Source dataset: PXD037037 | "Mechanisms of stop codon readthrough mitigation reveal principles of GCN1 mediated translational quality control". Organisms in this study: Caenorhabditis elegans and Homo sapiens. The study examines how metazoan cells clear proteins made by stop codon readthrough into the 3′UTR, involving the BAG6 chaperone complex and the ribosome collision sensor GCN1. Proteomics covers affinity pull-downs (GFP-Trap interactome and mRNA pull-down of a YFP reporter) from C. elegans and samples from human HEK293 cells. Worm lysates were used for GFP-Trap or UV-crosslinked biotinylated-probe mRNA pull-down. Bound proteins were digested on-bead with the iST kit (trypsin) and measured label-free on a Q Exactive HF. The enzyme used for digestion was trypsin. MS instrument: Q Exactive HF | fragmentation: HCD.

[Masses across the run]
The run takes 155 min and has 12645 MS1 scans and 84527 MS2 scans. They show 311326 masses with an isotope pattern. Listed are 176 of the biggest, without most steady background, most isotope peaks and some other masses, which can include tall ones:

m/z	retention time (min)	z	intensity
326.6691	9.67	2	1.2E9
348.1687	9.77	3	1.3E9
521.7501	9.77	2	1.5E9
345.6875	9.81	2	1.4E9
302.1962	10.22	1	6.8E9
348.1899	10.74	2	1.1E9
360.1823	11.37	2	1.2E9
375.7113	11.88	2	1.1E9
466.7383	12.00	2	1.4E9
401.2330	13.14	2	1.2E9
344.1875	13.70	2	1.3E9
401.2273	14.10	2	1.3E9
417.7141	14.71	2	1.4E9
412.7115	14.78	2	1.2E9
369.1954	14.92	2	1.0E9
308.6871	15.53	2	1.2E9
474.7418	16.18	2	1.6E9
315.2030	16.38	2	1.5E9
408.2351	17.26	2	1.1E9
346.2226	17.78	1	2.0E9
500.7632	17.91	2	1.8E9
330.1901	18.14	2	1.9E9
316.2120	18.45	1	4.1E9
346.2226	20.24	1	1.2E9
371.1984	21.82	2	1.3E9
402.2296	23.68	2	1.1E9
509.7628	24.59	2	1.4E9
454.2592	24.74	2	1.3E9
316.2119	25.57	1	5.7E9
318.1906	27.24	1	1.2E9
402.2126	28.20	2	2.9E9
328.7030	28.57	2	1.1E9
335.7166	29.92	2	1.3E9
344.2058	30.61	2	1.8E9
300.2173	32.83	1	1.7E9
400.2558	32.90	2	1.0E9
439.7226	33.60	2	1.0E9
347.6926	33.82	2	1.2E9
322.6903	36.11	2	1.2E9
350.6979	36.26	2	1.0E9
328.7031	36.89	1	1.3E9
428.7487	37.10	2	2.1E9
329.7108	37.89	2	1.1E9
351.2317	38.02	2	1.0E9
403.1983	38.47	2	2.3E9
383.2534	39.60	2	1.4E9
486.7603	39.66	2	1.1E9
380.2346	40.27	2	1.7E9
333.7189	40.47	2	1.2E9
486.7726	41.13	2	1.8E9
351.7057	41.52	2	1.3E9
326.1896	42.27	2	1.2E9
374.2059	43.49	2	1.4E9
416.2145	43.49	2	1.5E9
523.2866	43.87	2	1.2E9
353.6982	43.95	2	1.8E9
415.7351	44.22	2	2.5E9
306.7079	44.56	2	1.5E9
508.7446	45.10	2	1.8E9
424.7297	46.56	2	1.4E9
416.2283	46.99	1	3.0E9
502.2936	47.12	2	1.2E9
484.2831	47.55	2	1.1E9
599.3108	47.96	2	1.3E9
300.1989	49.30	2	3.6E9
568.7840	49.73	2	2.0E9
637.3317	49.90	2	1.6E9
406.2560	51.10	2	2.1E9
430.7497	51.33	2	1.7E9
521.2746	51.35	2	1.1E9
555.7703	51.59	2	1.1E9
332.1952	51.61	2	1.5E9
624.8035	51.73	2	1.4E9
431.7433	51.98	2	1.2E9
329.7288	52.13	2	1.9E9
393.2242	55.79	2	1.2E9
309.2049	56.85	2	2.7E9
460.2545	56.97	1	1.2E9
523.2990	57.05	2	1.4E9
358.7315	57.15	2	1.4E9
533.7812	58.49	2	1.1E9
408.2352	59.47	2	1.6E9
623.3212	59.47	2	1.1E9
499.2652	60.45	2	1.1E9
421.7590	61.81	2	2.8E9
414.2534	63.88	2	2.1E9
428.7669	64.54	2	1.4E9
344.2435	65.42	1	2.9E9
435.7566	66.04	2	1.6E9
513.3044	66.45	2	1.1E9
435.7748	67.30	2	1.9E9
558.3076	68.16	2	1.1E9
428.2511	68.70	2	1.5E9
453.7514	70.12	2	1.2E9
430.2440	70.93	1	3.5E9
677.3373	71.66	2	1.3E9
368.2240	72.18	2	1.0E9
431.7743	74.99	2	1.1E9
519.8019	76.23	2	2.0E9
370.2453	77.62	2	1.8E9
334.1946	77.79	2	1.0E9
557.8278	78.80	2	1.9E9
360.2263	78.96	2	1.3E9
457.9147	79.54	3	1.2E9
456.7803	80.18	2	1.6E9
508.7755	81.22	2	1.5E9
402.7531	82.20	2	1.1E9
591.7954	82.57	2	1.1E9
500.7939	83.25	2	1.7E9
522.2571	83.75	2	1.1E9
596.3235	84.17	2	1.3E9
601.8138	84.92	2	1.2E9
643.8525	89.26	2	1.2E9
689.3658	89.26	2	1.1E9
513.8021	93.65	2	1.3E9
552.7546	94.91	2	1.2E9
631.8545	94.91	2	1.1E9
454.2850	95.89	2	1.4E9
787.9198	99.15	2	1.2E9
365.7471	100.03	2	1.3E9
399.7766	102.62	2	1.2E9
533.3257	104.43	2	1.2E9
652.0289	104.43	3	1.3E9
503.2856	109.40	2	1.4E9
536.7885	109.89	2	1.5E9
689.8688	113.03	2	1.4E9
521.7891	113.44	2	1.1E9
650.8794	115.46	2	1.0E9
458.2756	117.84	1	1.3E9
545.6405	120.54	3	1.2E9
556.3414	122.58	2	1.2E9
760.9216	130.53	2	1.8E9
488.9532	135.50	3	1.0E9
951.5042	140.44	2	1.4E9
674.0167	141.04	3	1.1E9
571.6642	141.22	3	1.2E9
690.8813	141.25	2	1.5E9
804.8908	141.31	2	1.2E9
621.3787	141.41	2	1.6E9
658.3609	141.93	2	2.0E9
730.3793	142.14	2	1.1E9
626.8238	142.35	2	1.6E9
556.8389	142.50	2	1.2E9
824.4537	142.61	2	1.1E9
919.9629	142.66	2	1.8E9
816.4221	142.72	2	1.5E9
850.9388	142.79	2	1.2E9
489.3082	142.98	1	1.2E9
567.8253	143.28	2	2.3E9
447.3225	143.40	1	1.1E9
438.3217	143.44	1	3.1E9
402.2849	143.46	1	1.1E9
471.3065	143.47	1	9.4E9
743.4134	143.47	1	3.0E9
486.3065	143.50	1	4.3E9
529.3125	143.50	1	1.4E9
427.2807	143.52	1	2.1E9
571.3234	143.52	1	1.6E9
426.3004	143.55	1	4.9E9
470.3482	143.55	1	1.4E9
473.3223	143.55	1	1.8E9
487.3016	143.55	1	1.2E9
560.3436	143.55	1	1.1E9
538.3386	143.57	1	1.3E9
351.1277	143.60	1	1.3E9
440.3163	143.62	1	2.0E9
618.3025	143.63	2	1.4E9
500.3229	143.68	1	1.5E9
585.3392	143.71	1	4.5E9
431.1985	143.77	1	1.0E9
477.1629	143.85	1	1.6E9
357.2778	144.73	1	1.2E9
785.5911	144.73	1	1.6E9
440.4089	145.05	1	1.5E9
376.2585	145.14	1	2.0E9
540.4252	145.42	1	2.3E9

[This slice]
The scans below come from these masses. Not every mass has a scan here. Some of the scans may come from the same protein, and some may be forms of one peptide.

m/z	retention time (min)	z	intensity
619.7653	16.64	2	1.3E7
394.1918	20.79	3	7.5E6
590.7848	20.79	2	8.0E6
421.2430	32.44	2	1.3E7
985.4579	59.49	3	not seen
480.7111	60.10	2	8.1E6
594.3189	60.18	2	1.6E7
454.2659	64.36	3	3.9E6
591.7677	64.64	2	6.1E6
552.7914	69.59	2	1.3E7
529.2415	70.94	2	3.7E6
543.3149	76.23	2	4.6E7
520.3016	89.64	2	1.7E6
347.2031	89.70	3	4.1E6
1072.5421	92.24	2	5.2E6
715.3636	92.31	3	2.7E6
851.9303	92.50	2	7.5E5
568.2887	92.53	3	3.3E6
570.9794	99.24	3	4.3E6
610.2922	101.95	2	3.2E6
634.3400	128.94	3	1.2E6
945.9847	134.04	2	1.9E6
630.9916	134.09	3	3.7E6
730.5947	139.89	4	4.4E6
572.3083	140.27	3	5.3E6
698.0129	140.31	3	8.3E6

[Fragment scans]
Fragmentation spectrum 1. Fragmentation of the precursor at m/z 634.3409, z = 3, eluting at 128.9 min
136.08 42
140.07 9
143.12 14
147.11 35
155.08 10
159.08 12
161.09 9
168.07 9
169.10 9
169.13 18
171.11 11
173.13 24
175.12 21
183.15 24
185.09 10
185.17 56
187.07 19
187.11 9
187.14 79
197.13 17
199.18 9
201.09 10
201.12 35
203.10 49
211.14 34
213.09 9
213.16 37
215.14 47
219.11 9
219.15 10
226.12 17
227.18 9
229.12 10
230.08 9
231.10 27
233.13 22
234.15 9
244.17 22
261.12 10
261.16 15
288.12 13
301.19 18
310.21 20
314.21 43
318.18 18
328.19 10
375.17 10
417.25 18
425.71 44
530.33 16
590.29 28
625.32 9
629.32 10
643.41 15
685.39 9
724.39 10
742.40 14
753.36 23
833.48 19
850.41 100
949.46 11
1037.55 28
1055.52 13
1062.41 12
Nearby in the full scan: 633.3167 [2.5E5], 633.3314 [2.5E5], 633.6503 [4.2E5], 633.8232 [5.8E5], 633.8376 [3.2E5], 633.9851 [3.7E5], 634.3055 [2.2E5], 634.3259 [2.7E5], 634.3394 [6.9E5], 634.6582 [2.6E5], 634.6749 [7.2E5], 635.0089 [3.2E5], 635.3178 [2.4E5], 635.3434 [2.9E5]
Top candidate: TIVIDAEPLVPYNNQSK - 99%
Assigned peaks:
m/z 850.41: y7
m/z 187.14: a2
m/z 215.14: b2
m/z 425.71: y7^2
m/z 314.21: b3
m/z 136.08: imm. Y
m/z 147.11: y1
m/z 590.29: y5
m/z 753.36: y6
m/z 310.21: PLV internal
m/z 197.13: b2-H2O
m/z 742.40: b7
m/z 328.19: VID internal
m/z 724.39: b7-H2O
m/z 375.17: PYN internal
m/z 234.15: y2

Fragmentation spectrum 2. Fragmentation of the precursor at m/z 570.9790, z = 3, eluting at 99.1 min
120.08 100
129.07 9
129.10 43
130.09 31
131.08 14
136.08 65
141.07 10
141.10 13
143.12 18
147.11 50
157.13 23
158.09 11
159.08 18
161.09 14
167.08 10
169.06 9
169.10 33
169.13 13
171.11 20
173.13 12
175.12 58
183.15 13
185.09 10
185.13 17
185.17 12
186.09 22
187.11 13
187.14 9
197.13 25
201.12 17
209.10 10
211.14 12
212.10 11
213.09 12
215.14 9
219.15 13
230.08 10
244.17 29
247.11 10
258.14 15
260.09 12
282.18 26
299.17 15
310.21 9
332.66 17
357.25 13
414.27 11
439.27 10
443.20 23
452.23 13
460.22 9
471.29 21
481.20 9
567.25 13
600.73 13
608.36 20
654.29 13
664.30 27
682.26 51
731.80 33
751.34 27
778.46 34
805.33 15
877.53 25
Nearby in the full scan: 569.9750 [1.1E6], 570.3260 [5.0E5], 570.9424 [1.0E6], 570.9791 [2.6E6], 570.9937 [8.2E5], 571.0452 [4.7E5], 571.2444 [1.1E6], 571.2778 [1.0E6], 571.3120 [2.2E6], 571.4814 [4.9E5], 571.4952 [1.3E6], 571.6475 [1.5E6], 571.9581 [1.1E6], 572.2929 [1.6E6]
Top candidate: LGQYSDGIVGIHGPGIK - 99%
Assigned peaks:
m/z 136.08: imm. Y
m/z 147.11: y1
m/z 129.10: y1-H2O
m/z 778.46: y8
m/z 130.09: y1-NH3
m/z 664.30: b6
m/z 877.53: y9
m/z 471.29: y5
m/z 171.11: b2
m/z 608.36: y6
m/z 143.12: a2
m/z 299.17: b3
m/z 260.09: SDG internal
m/z 212.10: GPG internal
m/z 414.27: y4
m/z 439.27: y9^2

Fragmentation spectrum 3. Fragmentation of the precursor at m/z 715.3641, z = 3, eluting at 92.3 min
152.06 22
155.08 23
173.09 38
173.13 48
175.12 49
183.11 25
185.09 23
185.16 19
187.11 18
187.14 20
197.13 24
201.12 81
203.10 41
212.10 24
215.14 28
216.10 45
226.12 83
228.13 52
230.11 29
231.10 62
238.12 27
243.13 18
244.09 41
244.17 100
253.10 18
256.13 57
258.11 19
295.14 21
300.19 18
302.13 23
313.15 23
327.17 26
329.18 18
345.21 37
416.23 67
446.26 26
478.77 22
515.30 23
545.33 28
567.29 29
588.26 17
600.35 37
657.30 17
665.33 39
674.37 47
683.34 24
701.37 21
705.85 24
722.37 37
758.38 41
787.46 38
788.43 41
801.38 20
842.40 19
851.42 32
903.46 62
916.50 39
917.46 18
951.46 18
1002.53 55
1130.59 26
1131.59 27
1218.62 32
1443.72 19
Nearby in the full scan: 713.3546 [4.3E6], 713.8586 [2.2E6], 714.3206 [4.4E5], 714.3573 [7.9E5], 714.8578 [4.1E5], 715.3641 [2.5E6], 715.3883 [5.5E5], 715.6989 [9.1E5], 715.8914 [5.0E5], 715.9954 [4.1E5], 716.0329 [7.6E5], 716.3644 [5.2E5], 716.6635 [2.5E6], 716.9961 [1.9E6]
Top candidate: ATTAGADLPQSSQEIEVTTPK - 99%
Assigned peaks:
m/z 244.17: y2
m/z 256.13: b3-H2O
m/z 674.37: y6
m/z 244.09: GAD internal
m/z 665.33: y12-NH3^2
m/z 916.50: y8
m/z 173.09: b2
m/z 787.46: y7
m/z 722.37: y13^2
m/z 345.21: y3
m/z 1218.62: y11
m/z 230.11: TAG internal
m/z 545.33: y5
m/z 1131.59: y10
m/z 327.17: b4-H2O
m/z 446.26: y4
m/z 683.34: b8-H2O
m/z 212.10: TAG-H2O internal
m/z 313.15: PQS internal
m/z 155.08: b2-H2O
m/z 295.14: PQS-H2O internal
m/z 1443.72: y13
m/z 329.18: y6-NH3^2
m/z 588.26: b7

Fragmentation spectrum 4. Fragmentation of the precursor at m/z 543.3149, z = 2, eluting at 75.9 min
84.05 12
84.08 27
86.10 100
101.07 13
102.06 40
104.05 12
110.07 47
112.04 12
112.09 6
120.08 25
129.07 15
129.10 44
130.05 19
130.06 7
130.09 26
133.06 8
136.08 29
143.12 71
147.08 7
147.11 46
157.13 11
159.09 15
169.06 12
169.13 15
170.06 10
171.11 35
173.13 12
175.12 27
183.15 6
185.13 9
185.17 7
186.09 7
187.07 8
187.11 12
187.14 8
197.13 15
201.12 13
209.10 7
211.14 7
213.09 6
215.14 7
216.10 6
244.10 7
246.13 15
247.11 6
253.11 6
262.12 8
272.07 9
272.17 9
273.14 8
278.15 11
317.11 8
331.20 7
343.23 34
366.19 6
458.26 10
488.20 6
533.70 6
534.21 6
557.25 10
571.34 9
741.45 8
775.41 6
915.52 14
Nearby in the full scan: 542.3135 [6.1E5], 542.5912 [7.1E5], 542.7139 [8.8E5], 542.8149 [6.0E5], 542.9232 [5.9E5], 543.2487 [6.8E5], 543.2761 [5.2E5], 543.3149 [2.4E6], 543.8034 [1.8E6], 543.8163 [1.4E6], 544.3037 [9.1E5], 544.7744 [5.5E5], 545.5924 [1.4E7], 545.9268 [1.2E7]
Top candidate: AVSSGIIDPVK - 99%
Assigned peaks:
m/z 86.10: imm. L/I
m/z 143.12: a2
m/z 147.11: y1
m/z 129.10: y1-H2O
m/z 171.11: b2
m/z 343.23: y3
m/z 84.08: imm. K-NH3
m/z 130.09: y1-NH3
m/z 915.52: y9
m/z 458.26: y4
m/z 571.34: y5
m/z 741.45: y7

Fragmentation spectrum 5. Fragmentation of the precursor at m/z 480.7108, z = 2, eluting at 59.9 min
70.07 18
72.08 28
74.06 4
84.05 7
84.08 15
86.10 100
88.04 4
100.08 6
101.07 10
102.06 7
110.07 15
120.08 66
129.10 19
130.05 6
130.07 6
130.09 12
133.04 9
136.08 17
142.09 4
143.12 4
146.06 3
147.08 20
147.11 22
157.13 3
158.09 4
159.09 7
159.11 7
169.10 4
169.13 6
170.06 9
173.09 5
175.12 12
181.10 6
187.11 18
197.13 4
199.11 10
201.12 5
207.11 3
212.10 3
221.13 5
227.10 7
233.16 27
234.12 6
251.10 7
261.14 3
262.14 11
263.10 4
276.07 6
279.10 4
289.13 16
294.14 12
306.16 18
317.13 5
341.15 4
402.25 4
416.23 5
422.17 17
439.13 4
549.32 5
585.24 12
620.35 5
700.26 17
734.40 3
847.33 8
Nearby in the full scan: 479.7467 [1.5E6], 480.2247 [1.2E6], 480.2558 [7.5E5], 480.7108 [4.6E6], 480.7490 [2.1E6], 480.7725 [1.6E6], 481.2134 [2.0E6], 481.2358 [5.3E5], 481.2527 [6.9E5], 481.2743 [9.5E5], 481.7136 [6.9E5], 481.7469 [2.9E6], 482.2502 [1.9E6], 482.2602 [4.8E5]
Top candidate: LFDYC[Carbamidomethyl]DK - 99%
Assigned peaks:
m/z 86.10: imm. L/I
m/z 120.08: imm. F
m/z 233.16: a2
m/z 147.11: y1
m/z 129.10: y1-H2O
m/z 136.08: imm. Y
m/z 700.26: y5
m/z 422.17: y3
m/z 84.08: imm. K-NH3
m/z 585.24: y4
m/z 130.09: y1-NH3
m/z 262.14: y2
m/z 133.04: imm. C(cam)
m/z 847.33: y6
m/z 251.10: DY-CO internal
m/z 276.07: C[Carbamidomethyl]D internal
m/z 279.10: DY internal
m/z 88.04: imm. D
m/z 439.13: DYC[Carbamidomethyl] internal
m/z 263.10: FD internal

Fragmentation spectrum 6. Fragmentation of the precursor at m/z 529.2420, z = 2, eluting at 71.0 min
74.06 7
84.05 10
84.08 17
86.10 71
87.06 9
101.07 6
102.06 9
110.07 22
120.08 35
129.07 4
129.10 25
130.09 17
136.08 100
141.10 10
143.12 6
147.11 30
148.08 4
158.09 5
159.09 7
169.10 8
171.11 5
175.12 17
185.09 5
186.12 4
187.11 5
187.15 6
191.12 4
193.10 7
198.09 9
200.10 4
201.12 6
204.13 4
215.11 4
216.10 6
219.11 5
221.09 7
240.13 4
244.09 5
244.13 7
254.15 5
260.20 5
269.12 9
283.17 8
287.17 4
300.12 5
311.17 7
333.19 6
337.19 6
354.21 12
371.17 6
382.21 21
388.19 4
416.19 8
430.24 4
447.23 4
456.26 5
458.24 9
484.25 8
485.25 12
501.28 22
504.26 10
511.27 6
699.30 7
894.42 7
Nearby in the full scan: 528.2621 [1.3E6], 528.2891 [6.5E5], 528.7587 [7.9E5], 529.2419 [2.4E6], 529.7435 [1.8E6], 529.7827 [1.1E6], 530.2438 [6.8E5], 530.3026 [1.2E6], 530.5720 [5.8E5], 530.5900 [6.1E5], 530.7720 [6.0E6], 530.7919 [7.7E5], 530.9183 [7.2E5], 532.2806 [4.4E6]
Top candidate: YGNFENWK - 95%
Assigned peaks:
m/z 136.08: imm. Y
m/z 120.08: imm. F
m/z 147.11: y1
m/z 129.10: y1-H2O
m/z 130.09: y1-NH3
m/z 84.08: imm. K-NH3
m/z 84.05: imm. E-H2O
m/z 87.06: imm. N
m/z 102.06: imm. E
m/z 221.09: b2
m/z 159.09: imm. W
m/z 193.10: a2
m/z 894.42: y7
m/z 333.19: y2
m/z 447.23: y3

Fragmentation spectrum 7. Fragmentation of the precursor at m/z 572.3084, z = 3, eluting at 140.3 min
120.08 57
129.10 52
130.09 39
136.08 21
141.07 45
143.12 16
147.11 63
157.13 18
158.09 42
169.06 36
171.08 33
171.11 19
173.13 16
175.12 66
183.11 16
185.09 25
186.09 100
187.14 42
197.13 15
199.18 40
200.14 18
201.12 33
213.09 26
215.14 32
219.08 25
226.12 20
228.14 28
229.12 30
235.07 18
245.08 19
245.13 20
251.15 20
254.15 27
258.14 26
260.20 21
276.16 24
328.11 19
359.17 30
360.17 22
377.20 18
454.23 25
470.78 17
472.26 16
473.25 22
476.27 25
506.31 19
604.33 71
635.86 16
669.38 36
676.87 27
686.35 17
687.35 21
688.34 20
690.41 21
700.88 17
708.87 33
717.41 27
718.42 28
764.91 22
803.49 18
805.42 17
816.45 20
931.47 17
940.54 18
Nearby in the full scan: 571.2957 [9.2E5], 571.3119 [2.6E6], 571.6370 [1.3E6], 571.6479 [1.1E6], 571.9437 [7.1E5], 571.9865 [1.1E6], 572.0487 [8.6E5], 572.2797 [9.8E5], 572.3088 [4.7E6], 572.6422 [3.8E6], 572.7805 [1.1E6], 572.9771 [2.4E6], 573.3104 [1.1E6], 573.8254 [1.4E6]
Top candidate: ANISM[Oxidation]IEHLLTTVEK - 99%
Assigned peaks:
m/z 186.09: b2
m/z 147.11: y1
m/z 129.10: y1-H2O
m/z 158.09: a2
m/z 130.09: y1-NH3
m/z 169.06: b2-NH3
m/z 708.87: y12^2
m/z 676.87: y12-CH4SO^2
m/z 258.14: y2-H2O
m/z 476.27: y4
m/z 276.16: y2
m/z 690.41: y6
m/z 940.54: y8
m/z 803.49: y7
m/z 470.78: y8^2

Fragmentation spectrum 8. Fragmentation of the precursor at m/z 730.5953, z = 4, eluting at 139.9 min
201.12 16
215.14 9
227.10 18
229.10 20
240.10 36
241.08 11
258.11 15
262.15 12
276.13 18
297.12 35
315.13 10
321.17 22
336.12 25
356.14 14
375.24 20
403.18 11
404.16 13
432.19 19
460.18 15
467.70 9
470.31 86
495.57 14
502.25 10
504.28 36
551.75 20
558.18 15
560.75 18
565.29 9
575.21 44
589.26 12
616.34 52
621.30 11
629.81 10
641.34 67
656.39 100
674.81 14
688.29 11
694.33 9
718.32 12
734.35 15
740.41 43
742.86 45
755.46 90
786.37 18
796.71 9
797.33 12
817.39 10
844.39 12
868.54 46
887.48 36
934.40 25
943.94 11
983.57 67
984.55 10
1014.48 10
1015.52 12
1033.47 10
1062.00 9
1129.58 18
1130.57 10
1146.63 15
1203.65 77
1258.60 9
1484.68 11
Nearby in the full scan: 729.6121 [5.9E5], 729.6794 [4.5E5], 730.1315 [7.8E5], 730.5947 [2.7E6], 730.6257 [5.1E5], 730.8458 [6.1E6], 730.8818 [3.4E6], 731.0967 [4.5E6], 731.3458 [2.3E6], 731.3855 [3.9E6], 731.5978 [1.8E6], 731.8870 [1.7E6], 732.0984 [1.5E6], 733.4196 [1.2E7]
Top candidate: C[Pyro-carbamidomethyl]LFQGAHHVSIDSPEENQFVHELSR - 70%; else other - 30%
Assigned peaks:
m/z 641.34: y5
m/z 742.86: y12^2
m/z 740.41: y6
m/z 504.28: y4
m/z 887.48: y7
m/z 934.40: b8
m/z 321.17: y5^2
m/z 551.75: b10-H2O^2
m/z 375.24: y3
m/z 229.10: a2
m/z 786.37: y13^2
m/z 560.75: b10^2
m/z 1129.58: y9
m/z 734.35: y12-NH3^2
m/z 674.81: b12^2
m/z 356.14: PEE internal
m/z 495.57: y12^3
m/z 404.16: b3
m/z 1015.52: y8
m/z 718.32: b13^2
m/z 797.33: b7
m/z 262.15: y2
m/z 403.18: GAHH internal
m/z 621.30: y10-NH3^2
m/z 943.94: y16^2
m/z 1033.47: b9
m/z 629.81: y10^2
m/z 1258.60: y10
m/z 1062.00: y18^2
m/z 467.70: b8^2
m/z 565.29: y9^2
m/z 694.33: y11^2
m/z 796.71: y21^3

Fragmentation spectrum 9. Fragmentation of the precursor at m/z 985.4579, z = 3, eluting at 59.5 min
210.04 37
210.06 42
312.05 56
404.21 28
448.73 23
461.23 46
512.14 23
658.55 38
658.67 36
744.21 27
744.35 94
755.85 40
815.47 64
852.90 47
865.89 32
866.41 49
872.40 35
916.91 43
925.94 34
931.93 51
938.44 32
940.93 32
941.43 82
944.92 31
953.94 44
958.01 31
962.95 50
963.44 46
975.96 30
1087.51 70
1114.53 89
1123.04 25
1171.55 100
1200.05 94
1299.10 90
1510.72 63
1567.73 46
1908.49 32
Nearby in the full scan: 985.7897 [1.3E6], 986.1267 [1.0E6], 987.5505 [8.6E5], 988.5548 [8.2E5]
Top candidate: GDQGPTGPAGQNGLHGPP[Oxidation]GEP[Oxidation]GTVGPEGP[Oxidation]SGK - 35%; else other - 65%
Assigned peaks:
m/z 1171.55: y25^2
m/z 744.35: y8
m/z 1200.05: y26^2
m/z 1299.10: y28^2
m/z 1114.53: y12
m/z 1087.51: y23^2
m/z 1510.72: y16
m/z 852.90: y18^2
m/z 461.23: y5
m/z 1567.73: y17
m/z 755.85: y16^2
m/z 404.21: y4
m/z 1123.04: y24^2

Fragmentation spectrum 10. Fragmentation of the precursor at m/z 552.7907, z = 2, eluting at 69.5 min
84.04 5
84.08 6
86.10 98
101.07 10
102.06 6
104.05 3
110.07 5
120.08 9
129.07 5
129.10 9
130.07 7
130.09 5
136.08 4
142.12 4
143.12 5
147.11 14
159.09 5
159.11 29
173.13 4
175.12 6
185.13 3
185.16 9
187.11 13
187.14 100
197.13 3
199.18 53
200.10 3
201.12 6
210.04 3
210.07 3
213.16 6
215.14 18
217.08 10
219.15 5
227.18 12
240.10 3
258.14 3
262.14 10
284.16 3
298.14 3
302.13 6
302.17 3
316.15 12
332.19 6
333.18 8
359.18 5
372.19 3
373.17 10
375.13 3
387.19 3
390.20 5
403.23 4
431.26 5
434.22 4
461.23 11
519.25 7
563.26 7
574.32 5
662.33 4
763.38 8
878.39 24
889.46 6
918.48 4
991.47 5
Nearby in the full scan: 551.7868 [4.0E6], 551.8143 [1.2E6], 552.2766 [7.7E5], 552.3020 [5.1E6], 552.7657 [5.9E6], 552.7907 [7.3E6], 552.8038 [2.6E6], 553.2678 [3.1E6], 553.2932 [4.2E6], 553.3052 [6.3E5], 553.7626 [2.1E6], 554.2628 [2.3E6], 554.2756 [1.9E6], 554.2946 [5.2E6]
Top candidate: IIDTVEMAGR - 99%
Assigned peaks:
m/z 86.10: imm. L/I
m/z 199.18: a2
m/z 316.15: DTV internal
m/z 227.18: b2
m/z 763.38: y7
m/z 563.26: y5
m/z 175.12: y1
m/z 102.06: imm. E
m/z 84.04: imm. E-H2O
m/z 662.33: y6
m/z 434.22: y4
m/z 104.05: imm. M
m/z 298.14: DTV-H2O internal

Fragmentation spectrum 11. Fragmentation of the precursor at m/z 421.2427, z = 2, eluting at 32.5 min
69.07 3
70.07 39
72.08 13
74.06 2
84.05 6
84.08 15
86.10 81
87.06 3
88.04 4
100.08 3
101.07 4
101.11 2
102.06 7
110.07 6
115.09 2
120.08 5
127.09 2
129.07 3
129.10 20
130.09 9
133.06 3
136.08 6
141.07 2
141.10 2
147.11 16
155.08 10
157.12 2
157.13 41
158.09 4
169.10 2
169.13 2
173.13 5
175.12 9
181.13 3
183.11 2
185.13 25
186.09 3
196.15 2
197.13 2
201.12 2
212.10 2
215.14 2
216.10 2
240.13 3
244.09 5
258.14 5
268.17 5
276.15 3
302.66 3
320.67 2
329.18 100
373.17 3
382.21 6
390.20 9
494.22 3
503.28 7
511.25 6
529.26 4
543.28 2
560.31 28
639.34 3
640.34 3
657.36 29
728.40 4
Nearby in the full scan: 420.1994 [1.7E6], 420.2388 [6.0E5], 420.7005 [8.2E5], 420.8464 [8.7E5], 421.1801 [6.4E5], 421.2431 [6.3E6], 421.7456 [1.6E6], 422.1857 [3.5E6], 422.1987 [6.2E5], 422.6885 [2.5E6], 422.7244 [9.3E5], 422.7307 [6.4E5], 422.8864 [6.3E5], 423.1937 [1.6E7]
Top candidate: IAPGLNEK - 99%
Assigned peaks:
m/z 329.18: y6^2
m/z 86.10: imm. L/I
m/z 157.13: a2
m/z 70.07: imm. P
m/z 657.36: y6
m/z 560.31: y5
m/z 185.13: b2
m/z 129.10: y1-H2O
m/z 147.11: y1
m/z 84.08: imm. K-NH3
m/z 155.08: PG internal
m/z 390.20: y3
m/z 130.09: y1-NH3
m/z 102.06: imm. E
m/z 503.28: y4
m/z 382.21: PGLN internal
m/z 511.25: PGLNE internal
m/z 84.05: imm. E-H2O
m/z 268.17: PGL internal
m/z 258.14: y2-H2O
m/z 244.09: NE internal
m/z 276.15: y2
m/z 639.34: y6-H2O
m/z 87.06: imm. N
m/z 373.17: y3-NH3
m/z 640.34: y6-NH3
m/z 141.10: AP-CO internal
m/z 216.10: NE-CO internal
m/z 169.10: AP internal
m/z 543.28: y5-NH3
m/z 320.67: y6-NH3^2
m/z 127.09: PG-CO internal
m/z 101.11: imm. K

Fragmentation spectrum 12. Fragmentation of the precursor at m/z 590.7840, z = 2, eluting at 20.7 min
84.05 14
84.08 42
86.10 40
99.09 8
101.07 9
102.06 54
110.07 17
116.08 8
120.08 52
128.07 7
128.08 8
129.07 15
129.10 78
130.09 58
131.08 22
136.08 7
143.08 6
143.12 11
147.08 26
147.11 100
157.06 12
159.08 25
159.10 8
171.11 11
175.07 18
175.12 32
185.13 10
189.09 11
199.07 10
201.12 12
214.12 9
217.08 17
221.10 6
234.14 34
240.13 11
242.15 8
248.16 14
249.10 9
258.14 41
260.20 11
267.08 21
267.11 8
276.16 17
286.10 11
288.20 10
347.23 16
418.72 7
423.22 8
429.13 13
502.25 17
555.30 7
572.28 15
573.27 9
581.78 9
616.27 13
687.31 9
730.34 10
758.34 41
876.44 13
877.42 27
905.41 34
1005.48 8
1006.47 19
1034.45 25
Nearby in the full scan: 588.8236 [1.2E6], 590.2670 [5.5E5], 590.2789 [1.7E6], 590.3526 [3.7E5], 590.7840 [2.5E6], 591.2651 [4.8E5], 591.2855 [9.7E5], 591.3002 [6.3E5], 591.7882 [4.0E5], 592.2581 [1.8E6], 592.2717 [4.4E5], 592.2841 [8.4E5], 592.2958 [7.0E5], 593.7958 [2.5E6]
Top candidate: SSESDNNVISK as its M+1 isotope - 99%
Assigned peaks:
m/z 147.11: y1
m/z 129.10: y1-H2O
m/z 130.09: y1-NH3
m/z 102.06: imm. E
m/z 84.08: imm. K-NH3
m/z 86.10: imm. L/I
m/z 234.14: y2
m/z 147.08: a2
m/z 175.07: b2
m/z 347.23: y3
m/z 84.05: imm. E-H2O
m/z 876.44: y8
m/z 157.06: b2-H2O
m/z 286.10: b3-H2O
m/z 1005.48: y9

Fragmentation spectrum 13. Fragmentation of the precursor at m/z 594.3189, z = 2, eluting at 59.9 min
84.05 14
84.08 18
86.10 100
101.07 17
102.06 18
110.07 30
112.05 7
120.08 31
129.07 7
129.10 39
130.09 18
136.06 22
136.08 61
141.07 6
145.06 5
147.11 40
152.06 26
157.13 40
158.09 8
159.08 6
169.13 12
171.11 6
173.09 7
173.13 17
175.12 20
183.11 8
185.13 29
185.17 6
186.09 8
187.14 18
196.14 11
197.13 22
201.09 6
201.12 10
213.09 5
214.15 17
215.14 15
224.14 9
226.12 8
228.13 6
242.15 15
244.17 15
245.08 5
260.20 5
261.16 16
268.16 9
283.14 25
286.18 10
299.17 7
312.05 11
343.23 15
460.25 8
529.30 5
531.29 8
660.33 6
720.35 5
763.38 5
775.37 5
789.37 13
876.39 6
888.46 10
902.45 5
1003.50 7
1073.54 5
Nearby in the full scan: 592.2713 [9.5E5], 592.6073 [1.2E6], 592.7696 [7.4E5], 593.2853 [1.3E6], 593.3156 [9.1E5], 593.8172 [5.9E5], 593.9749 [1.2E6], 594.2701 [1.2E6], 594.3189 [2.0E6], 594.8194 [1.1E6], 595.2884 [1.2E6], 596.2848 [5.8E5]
Top candidate: ALTLEEAAQNK - 99%
Assigned peaks:
m/z 86.10: imm. L/I
m/z 147.11: y1
m/z 157.13: a2
m/z 129.10: y1-H2O
m/z 185.13: b2
m/z 130.09: y1-NH3
m/z 84.08: imm. K-NH3
m/z 102.06: imm. E
m/z 101.07: imm. Q
m/z 261.16: y2
m/z 84.05: imm. E-H2O
m/z 789.37: y7
m/z 286.18: b3
m/z 268.16: b3-H2O
m/z 531.29: y5
m/z 460.25: y4
m/z 1003.50: y9
m/z 660.33: y6
m/z 902.45: y8

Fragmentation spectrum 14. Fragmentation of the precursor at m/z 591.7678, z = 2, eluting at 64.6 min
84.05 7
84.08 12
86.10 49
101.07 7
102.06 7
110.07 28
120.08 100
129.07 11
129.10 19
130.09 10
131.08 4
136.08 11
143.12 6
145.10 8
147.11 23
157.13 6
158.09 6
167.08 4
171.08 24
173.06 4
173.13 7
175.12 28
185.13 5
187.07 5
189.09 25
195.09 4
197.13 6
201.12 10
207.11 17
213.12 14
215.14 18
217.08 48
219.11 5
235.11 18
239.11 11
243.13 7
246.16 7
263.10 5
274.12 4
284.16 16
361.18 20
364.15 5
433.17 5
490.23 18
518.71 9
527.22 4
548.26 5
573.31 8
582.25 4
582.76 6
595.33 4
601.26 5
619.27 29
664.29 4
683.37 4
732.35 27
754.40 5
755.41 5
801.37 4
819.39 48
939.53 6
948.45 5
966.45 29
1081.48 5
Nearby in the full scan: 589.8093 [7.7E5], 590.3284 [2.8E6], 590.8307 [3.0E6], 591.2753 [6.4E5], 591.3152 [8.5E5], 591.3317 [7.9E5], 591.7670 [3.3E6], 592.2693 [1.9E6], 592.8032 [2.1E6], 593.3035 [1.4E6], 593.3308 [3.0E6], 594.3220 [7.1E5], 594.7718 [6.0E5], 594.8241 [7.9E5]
Top candidate: TDFSLEEGER - 99%
Assigned peaks:
m/z 120.08: imm. F
m/z 86.10: imm. L/I
m/z 217.08: b2
m/z 819.39: y7
m/z 966.45: y8
m/z 619.27: y5
m/z 175.12: y1
m/z 732.35: y6
m/z 189.09: a2
m/z 361.18: y3
m/z 490.23: y4
m/z 235.11: FS internal
m/z 215.14: LE-CO internal
m/z 207.11: FS-CO internal
m/z 201.12: SL internal
m/z 84.05: imm. E-H2O
m/z 173.13: SL-CO internal
m/z 243.13: LE internal
m/z 102.06: imm. E
m/z 582.76: precursor-H2O^2
m/z 158.09: y1-NH3
m/z 1081.48: y9
m/z 948.45: y8-H2O
m/z 263.10: DF internal
m/z 601.26: y5-H2O
m/z 187.07: EG internal
m/z 364.15: b3
m/z 801.37: y7-H2O

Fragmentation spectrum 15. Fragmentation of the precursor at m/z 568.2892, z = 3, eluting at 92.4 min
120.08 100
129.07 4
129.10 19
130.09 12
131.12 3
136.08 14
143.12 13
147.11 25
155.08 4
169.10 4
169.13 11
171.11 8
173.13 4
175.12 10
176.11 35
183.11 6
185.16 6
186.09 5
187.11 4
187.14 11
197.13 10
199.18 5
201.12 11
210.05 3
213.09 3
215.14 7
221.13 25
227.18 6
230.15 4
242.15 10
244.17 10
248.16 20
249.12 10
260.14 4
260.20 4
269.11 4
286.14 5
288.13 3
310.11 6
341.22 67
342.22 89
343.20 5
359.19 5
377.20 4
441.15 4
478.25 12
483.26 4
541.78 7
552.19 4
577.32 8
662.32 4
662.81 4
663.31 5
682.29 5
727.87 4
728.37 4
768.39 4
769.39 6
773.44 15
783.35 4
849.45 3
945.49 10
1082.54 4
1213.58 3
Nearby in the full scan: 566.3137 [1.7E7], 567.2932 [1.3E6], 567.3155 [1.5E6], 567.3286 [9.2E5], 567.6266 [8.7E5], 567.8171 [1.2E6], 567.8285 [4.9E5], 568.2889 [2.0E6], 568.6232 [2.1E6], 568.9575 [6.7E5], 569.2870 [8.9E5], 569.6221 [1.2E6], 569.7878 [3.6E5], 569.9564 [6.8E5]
Top candidate: FTIQMHGDPVVTETK - 99%
Assigned peaks:
m/z 120.08: imm. F
m/z 147.11: y1
m/z 221.13: a2
m/z 248.16: y2
m/z 129.10: y1-H2O
m/z 773.44: y7
m/z 478.25: y4
m/z 130.09: y1-NH3
m/z 249.12: b2
m/z 945.49: y9
m/z 577.32: y5
m/z 541.78: y10^2
m/z 769.39: y14-H2O^2
m/z 310.11: HGD internal
m/z 343.20: TIQ internal
m/z 663.31: y12-NH3^2 iso1
m/z 359.19: y3-H2O
m/z 728.37: y13^2 iso1
m/z 662.81: y12-NH3^2
m/z 727.87: y13^2
m/z 1082.54: y10
m/z 230.15: y2-H2O
m/z 441.15: MHGD internal
m/z 662.32: y12-H2O^2
m/z 377.20: y3
m/z 1213.58: y11

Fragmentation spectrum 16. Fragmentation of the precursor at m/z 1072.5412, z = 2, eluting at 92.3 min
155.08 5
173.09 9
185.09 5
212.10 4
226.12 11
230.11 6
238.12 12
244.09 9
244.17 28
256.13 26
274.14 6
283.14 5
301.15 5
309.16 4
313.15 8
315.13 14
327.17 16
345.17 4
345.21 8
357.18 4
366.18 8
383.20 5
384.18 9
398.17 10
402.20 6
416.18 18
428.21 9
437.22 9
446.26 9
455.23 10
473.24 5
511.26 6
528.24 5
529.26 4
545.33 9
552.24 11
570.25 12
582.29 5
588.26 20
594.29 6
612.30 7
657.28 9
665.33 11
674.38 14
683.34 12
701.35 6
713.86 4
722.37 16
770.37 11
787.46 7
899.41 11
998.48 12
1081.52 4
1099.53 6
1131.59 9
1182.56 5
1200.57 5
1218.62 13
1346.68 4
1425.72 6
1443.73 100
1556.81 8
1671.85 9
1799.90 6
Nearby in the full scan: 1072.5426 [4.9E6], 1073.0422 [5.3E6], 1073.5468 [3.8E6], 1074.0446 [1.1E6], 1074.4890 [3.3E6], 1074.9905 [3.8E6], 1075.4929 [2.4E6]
Same neutral mass as scan 3, at another charge and at about the same time. The peaks in common include scan 3's y4, y5, y6, y7, y10, y11, y13 and y13^2.
Top candidate: ATTAGADLPQSSQEIEVTTPK - 99%
Assigned peaks:
m/z 1443.73: y13
m/z 244.17: y2
m/z 256.13: b3-H2O
m/z 588.26: b7
m/z 722.37: y13^2
m/z 327.17: b4-H2O
m/z 674.38: y6
m/z 315.13: AGAD internal
m/z 1218.62: y11
m/z 683.34: b8-H2O
m/z 570.25: b7-H2O
m/z 226.12: PQ internal
m/z 665.33: y12-NH3^2
m/z 455.23: b6-H2O
m/z 244.09: GAD internal
m/z 173.09: b2
m/z 384.18: b5-H2O
m/z 657.28: PQSSQE internal
m/z 446.26: y4
m/z 545.33: y5
m/z 1131.59: y10
m/z 1671.85: y15
m/z 1556.81: y14
m/z 313.15: PQS internal
m/z 345.21: y3
m/z 787.46: y7
m/z 1425.72: y13-H2O
m/z 230.11: TAG internal
m/z 701.35: b8
m/z 402.20: b5
m/z 274.14: b3
m/z 301.15: TAGA internal
m/z 528.24: PQSSQ internal
m/z 473.24: b6
m/z 155.08: b2-H2O
m/z 357.18: GADL internal
m/z 212.10: TAG-H2O internal
m/z 1346.68: y12
m/z 345.17: b4
m/z 713.86: y13-NH3^2

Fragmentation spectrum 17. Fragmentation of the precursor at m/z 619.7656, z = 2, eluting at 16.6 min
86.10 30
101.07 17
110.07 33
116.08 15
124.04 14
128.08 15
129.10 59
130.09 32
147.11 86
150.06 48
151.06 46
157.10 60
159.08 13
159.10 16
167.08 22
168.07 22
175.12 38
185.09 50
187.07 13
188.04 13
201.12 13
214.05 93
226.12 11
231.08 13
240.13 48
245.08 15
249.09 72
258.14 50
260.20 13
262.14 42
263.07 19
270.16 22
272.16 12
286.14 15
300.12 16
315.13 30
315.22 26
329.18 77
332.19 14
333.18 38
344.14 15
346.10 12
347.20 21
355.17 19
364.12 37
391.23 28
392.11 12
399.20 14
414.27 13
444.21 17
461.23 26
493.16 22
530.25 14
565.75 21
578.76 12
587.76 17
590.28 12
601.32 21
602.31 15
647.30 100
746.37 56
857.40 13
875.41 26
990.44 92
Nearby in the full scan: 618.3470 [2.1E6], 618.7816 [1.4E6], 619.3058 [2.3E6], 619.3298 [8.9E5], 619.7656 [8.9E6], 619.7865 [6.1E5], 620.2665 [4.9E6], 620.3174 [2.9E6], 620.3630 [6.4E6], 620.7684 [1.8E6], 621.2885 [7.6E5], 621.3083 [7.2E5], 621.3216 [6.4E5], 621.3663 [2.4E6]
Top candidate: TM[Oxidation]DEVGEQADK - 99%
Assigned peaks:
m/z 647.30: y6
m/z 990.44: y9
m/z 147.11: y1
m/z 249.09: b2
m/z 129.10: y1-H2O
m/z 746.37: y7
m/z 185.09: b2-CH4SO
m/z 262.14: y2
m/z 333.18: y3
m/z 364.12: b3
m/z 130.09: y1-NH3
m/z 315.13: GEQ internal
m/z 875.41: y8
m/z 461.23: y4
m/z 493.16: b4
m/z 101.07: imm. Q
m/z 444.21: y4-NH3
m/z 587.76: precursor-CH4SO^2
m/z 300.12: b3-CH4SO
m/z 344.14: DEV internal
m/z 857.40: y8-H2O
m/z 231.08: b2-H2O
m/z 346.10: b3-H2O
m/z 590.28: y5

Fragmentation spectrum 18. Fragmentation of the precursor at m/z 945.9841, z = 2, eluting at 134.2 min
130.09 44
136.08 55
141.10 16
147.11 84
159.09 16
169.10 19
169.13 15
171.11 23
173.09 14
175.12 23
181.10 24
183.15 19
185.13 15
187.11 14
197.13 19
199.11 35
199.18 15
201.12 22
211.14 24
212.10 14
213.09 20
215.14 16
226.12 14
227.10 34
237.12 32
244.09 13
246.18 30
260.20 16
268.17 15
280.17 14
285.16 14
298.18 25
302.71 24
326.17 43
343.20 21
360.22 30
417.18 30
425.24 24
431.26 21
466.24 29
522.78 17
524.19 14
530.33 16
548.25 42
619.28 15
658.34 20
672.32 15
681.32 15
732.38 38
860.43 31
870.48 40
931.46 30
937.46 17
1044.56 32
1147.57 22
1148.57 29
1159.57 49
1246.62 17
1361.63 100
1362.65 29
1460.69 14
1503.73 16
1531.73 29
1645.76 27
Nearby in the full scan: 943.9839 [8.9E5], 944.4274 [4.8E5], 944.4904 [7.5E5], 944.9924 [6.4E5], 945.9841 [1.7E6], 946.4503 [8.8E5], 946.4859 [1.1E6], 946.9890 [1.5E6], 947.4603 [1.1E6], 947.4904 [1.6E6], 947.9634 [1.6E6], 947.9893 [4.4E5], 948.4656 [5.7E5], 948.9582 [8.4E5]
Top candidate: RFEDALQALDSDVANVK - 99%
Assigned peaks:
m/z 1361.63: b12
m/z 147.11: y1
m/z 1159.57: b10
m/z 130.09: y1-NH3
m/z 548.25: b4
m/z 1044.56: b9
m/z 860.43: b7
m/z 931.46: b8
m/z 246.18: y2
m/z 360.22: y3
m/z 466.24: b8^2
m/z 1531.73: b14
m/z 1645.76: b15
m/z 171.11: VA internal
m/z 431.26: y4
m/z 343.20: y3-NH3
m/z 522.78: b9^2
m/z 1246.62: b11
m/z 937.46: precursor-NH3^2
m/z 530.33: y5
m/z 185.13: AL internal
m/z 619.28: b5
m/z 672.32: b12-H2O^2
m/z 681.32: b12^2
m/z 1460.69: b13
m/z 285.16: VAN internal

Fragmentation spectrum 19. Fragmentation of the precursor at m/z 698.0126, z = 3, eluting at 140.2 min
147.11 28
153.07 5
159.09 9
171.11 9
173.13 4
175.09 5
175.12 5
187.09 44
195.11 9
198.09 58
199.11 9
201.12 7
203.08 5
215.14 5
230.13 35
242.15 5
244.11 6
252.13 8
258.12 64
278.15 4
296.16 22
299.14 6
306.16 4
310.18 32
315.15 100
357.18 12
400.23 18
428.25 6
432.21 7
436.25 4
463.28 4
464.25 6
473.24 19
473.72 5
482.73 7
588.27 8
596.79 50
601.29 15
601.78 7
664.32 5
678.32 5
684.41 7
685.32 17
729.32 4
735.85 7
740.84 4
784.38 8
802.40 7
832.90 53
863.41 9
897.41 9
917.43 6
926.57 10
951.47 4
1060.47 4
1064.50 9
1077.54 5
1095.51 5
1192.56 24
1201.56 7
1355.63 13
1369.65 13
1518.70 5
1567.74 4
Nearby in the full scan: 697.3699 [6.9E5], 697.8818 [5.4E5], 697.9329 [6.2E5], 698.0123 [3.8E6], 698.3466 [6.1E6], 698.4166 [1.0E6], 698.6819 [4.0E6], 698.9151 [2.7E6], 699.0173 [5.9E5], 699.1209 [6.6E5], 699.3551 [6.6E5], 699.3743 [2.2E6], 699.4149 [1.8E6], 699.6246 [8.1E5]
Top candidate: AWGIPPTPAHFDTLDYYK - 99%
Assigned peaks:
m/z 315.15: b3
m/z 258.12: b2
m/z 832.90: y14^2
m/z 230.13: a2
m/z 310.18: y2
m/z 147.11: y1
m/z 296.16: PPT internal
m/z 473.24: y3
m/z 685.32: y11^2
m/z 1369.65: y11
m/z 1064.50: y8
m/z 159.09: imm. W
m/z 199.11: PT internal
m/z 171.11: GI internal
m/z 195.11: PP internal
m/z 588.27: y4
m/z 784.38: y13^2
m/z 1201.56: y9
m/z 802.40: y6
m/z 735.85: y12^2
m/z 917.43: y7
m/z 464.25: PPTPA internal
m/z 244.11: WG internal
m/z 215.14: TL internal
m/z 1567.74: y13
m/z 306.16: PAH internal
m/z 278.15: PPT-H2O internal

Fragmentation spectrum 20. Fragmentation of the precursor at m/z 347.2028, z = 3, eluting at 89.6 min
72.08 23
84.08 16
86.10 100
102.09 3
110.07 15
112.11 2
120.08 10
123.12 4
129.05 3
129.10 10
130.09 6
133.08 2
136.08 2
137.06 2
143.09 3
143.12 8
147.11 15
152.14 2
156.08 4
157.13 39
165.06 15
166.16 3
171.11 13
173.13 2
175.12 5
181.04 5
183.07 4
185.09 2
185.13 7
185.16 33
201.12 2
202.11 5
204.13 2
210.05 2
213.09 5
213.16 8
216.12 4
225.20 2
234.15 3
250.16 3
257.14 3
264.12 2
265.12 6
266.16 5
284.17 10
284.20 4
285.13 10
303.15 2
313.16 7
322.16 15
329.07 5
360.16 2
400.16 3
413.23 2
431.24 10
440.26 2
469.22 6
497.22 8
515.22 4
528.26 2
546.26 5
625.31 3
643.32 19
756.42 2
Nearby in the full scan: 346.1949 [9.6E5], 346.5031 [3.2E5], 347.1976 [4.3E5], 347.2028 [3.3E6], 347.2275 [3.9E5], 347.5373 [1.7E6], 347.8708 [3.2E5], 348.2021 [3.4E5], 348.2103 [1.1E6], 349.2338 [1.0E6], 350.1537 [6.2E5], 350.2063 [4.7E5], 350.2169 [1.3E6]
Top candidate: LVALPDFHK - 99%
Assigned peaks:
m/z 86.10: imm. L/I
m/z 157.13: AL-CO internal
m/z 185.16: a2
m/z 72.08: imm. V
m/z 643.32: y5
m/z 84.08: imm. K-NH3
m/z 110.07: imm. H
m/z 147.11: y1
m/z 322.16: y5^2
m/z 171.11: VA internal
m/z 120.08: imm. F
m/z 284.17: y2
m/z 285.13: FH internal
m/z 129.10: y1-H2O
m/z 431.24: y3
m/z 213.16: b2
m/z 143.12: VA-CO internal
m/z 497.22: PDFH internal
m/z 185.13: AL internal
m/z 313.16: y5-H2O^2
m/z 265.12: y4-NH3^2
m/z 130.09: y1-NH3
m/z 213.09: PD internal
m/z 266.16: y2-H2O
m/z 546.26: y4
m/z 216.12: y3^2
m/z 284.20: b3
m/z 400.16: DFH internal
m/z 257.14: FH-CO internal
m/z 625.31: y5-H2O
m/z 528.26: y4-H2O
m/z 360.16: PDF internal
m/z 185.09: PD-CO internal
m/z 413.23: y3-H2O
m/z 756.42: b7

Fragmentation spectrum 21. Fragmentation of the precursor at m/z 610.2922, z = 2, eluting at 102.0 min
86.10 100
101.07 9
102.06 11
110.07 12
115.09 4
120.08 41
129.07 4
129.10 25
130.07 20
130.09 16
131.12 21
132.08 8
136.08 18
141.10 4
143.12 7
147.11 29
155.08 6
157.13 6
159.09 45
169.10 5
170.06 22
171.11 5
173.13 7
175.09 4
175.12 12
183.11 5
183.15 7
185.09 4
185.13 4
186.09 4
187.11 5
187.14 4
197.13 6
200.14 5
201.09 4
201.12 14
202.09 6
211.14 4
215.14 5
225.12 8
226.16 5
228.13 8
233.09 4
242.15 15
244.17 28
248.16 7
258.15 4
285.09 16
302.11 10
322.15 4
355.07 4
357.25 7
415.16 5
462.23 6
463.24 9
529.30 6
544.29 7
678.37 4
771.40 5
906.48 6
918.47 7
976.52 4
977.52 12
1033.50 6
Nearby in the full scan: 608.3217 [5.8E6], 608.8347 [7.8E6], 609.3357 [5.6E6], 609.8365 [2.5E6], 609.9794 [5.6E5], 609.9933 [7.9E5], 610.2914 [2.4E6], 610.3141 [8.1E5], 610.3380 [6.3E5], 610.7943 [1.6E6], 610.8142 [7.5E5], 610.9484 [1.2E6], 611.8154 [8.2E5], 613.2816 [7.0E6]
Top candidate: WDFNQGDLPK - 99%
Assigned peaks:
m/z 86.10: imm. L/I
m/z 159.09: imm. W
m/z 120.08: imm. F
m/z 147.11: y1
m/z 244.17: y2
m/z 129.10: y1-H2O
m/z 130.09: y1-NH3
m/z 302.11: b2
m/z 101.07: imm. Q
m/z 918.47: y8
m/z 183.15: LP-CO internal
m/z 357.25: y3
m/z 1033.50: y9
m/z 529.30: y5
m/z 771.40: y7
m/z 415.16: NQGD internal
m/z 226.16: y2-H2O
m/z 211.14: LP internal
m/z 186.09: QG internal

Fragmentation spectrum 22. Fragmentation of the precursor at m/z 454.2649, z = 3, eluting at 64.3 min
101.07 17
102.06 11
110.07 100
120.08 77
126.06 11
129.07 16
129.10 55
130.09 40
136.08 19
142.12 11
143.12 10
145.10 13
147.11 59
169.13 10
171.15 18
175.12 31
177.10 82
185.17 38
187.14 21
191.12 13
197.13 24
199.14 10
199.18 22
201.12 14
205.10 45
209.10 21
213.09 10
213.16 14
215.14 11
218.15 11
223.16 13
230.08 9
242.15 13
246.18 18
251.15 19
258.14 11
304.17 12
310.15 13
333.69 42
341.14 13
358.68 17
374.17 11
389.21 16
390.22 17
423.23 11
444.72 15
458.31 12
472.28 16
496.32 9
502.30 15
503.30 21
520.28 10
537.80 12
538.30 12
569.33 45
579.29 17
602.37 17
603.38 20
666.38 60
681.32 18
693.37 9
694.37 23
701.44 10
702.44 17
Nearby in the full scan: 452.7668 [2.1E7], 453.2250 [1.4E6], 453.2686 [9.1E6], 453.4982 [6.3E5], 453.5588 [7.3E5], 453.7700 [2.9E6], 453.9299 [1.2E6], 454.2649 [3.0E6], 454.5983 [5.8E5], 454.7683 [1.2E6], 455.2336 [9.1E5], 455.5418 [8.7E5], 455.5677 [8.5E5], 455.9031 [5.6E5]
Top candidate: LTAHLDNVHIVK as its M+1 isotope - 99%
Assigned peaks:
m/z 110.07: imm. H
m/z 147.11: y1
m/z 129.10: y1-H2O
m/z 130.09: y1-NH3
m/z 197.13: b2-H2O
m/z 187.14: a2
m/z 246.18: y2
m/z 310.15: TAH internal
m/z 537.80: y9^2
m/z 423.23: b4
m/z 215.14: b2
m/z 496.32: y4

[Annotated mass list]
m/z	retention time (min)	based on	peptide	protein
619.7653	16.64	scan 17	TM[Oxidation]DEVGEQADK	mtx-2
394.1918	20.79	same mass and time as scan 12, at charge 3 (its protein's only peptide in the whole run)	SSESDNNVISK as its M+1 isotope	C27D8.2 (rests on one peptide)
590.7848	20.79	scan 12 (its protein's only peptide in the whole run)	SSESDNNVISK as its M+1 isotope	C27D8.2 (rests on one peptide)
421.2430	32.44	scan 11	IAPGLNEK	mrps-30
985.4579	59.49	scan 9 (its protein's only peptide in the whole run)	GDQGPTGPAGQNGLHGPP[Oxidation]GEP[Oxidation]GTVGPEGP[Oxidation]SGK (only a guess)	sqt-1, if the peptide is right (rests on one peptide)
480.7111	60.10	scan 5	LFDYC[Carbamidomethyl]DK	mrps-30
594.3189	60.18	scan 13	ALTLEEAAQNK	VAB-10A protein (G5EEC3)
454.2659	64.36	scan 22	LTAHLDNVHIVK as its M+1 isotope	ugt-45
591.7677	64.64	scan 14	TDFSLEEGER	VAB-10A protein (G5EEC3)
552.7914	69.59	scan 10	IIDTVEMAGR	ugt-45
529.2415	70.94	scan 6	YGNFENWK	clec-1
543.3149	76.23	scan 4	AVSSGIIDPVK	VAB-10A protein (G5EEC3)
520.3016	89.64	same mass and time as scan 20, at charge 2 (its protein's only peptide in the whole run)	LVALPDFHK	C27D8.2 (rests on one peptide)
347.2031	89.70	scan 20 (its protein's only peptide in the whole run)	LVALPDFHK	C27D8.2 (rests on one peptide)
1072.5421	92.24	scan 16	ATTAGADLPQSSQEIEVTTPK	mrps-30
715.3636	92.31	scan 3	ATTAGADLPQSSQEIEVTTPK	mrps-30
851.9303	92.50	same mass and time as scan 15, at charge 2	FTIQMHGDPVVTETK	VAB-10A protein (G5EEC3)
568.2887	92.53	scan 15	FTIQMHGDPVVTETK	VAB-10A protein (G5EEC3)
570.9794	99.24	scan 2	LGQYSDGIVGIHGPGIK	VAB-10A protein (G5EEC3)
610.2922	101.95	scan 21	WDFNQGDLPK	him-4
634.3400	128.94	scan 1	TIVIDAEPLVPYNNQSK	VAB-10A protein (G5EEC3)
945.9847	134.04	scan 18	RFEDALQALDSDVANVK	VAB-10A protein (G5EEC3)
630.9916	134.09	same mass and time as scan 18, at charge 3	RFEDALQALDSDVANVK	VAB-10A protein (G5EEC3)
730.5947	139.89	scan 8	C[Pyro-carbamidomethyl]LFQGAHHVSIDSPEENQFVHELSR (uncertain)	clec-1, if the peptide is right
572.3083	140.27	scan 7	ANISM[Oxidation]IEHLLTTVEK	mtx-2
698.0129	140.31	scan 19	AWGIPPTPAHFDTLDYYK	mrps-30

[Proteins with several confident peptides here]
- Scans 1, 2, 4, 13, 14, 15 and 18: 7 peptides of VAB-10A protein (G5EEC3). These scans cover residues 768-777, 1031-1047, 1294-1310, 1818-1828, 1999-2009, 2283-2299 and 2718-2732 of its 3436 residues.
- Scans 3, 5, 11, 16 and 19: 4 peptides of Mitochondrial Ribosomal Protein, Small (mrps-30, O61818). These scans cover residues 18-38, 139-156, 477-483 and 504-511 of its 523 residues.
- Scans 7 and 17: 2 peptides of Metaxin-2 homolog (mtx-2, P34599). These scans cover residues 117-131 and 182-192 of its 230 residues.
- Scans 10 and 22: 2 peptides of glucuronosyltransferase (ugt-45, Q965X5). These scans cover residues 341-352 and 458-467 of its 527 residues.
- Scans 12 and 20: 2 peptides of BACK domain-containing protein (C27D8.2, Q93289). These scans cover residues 22-32 and 178-186 of its 500 residues.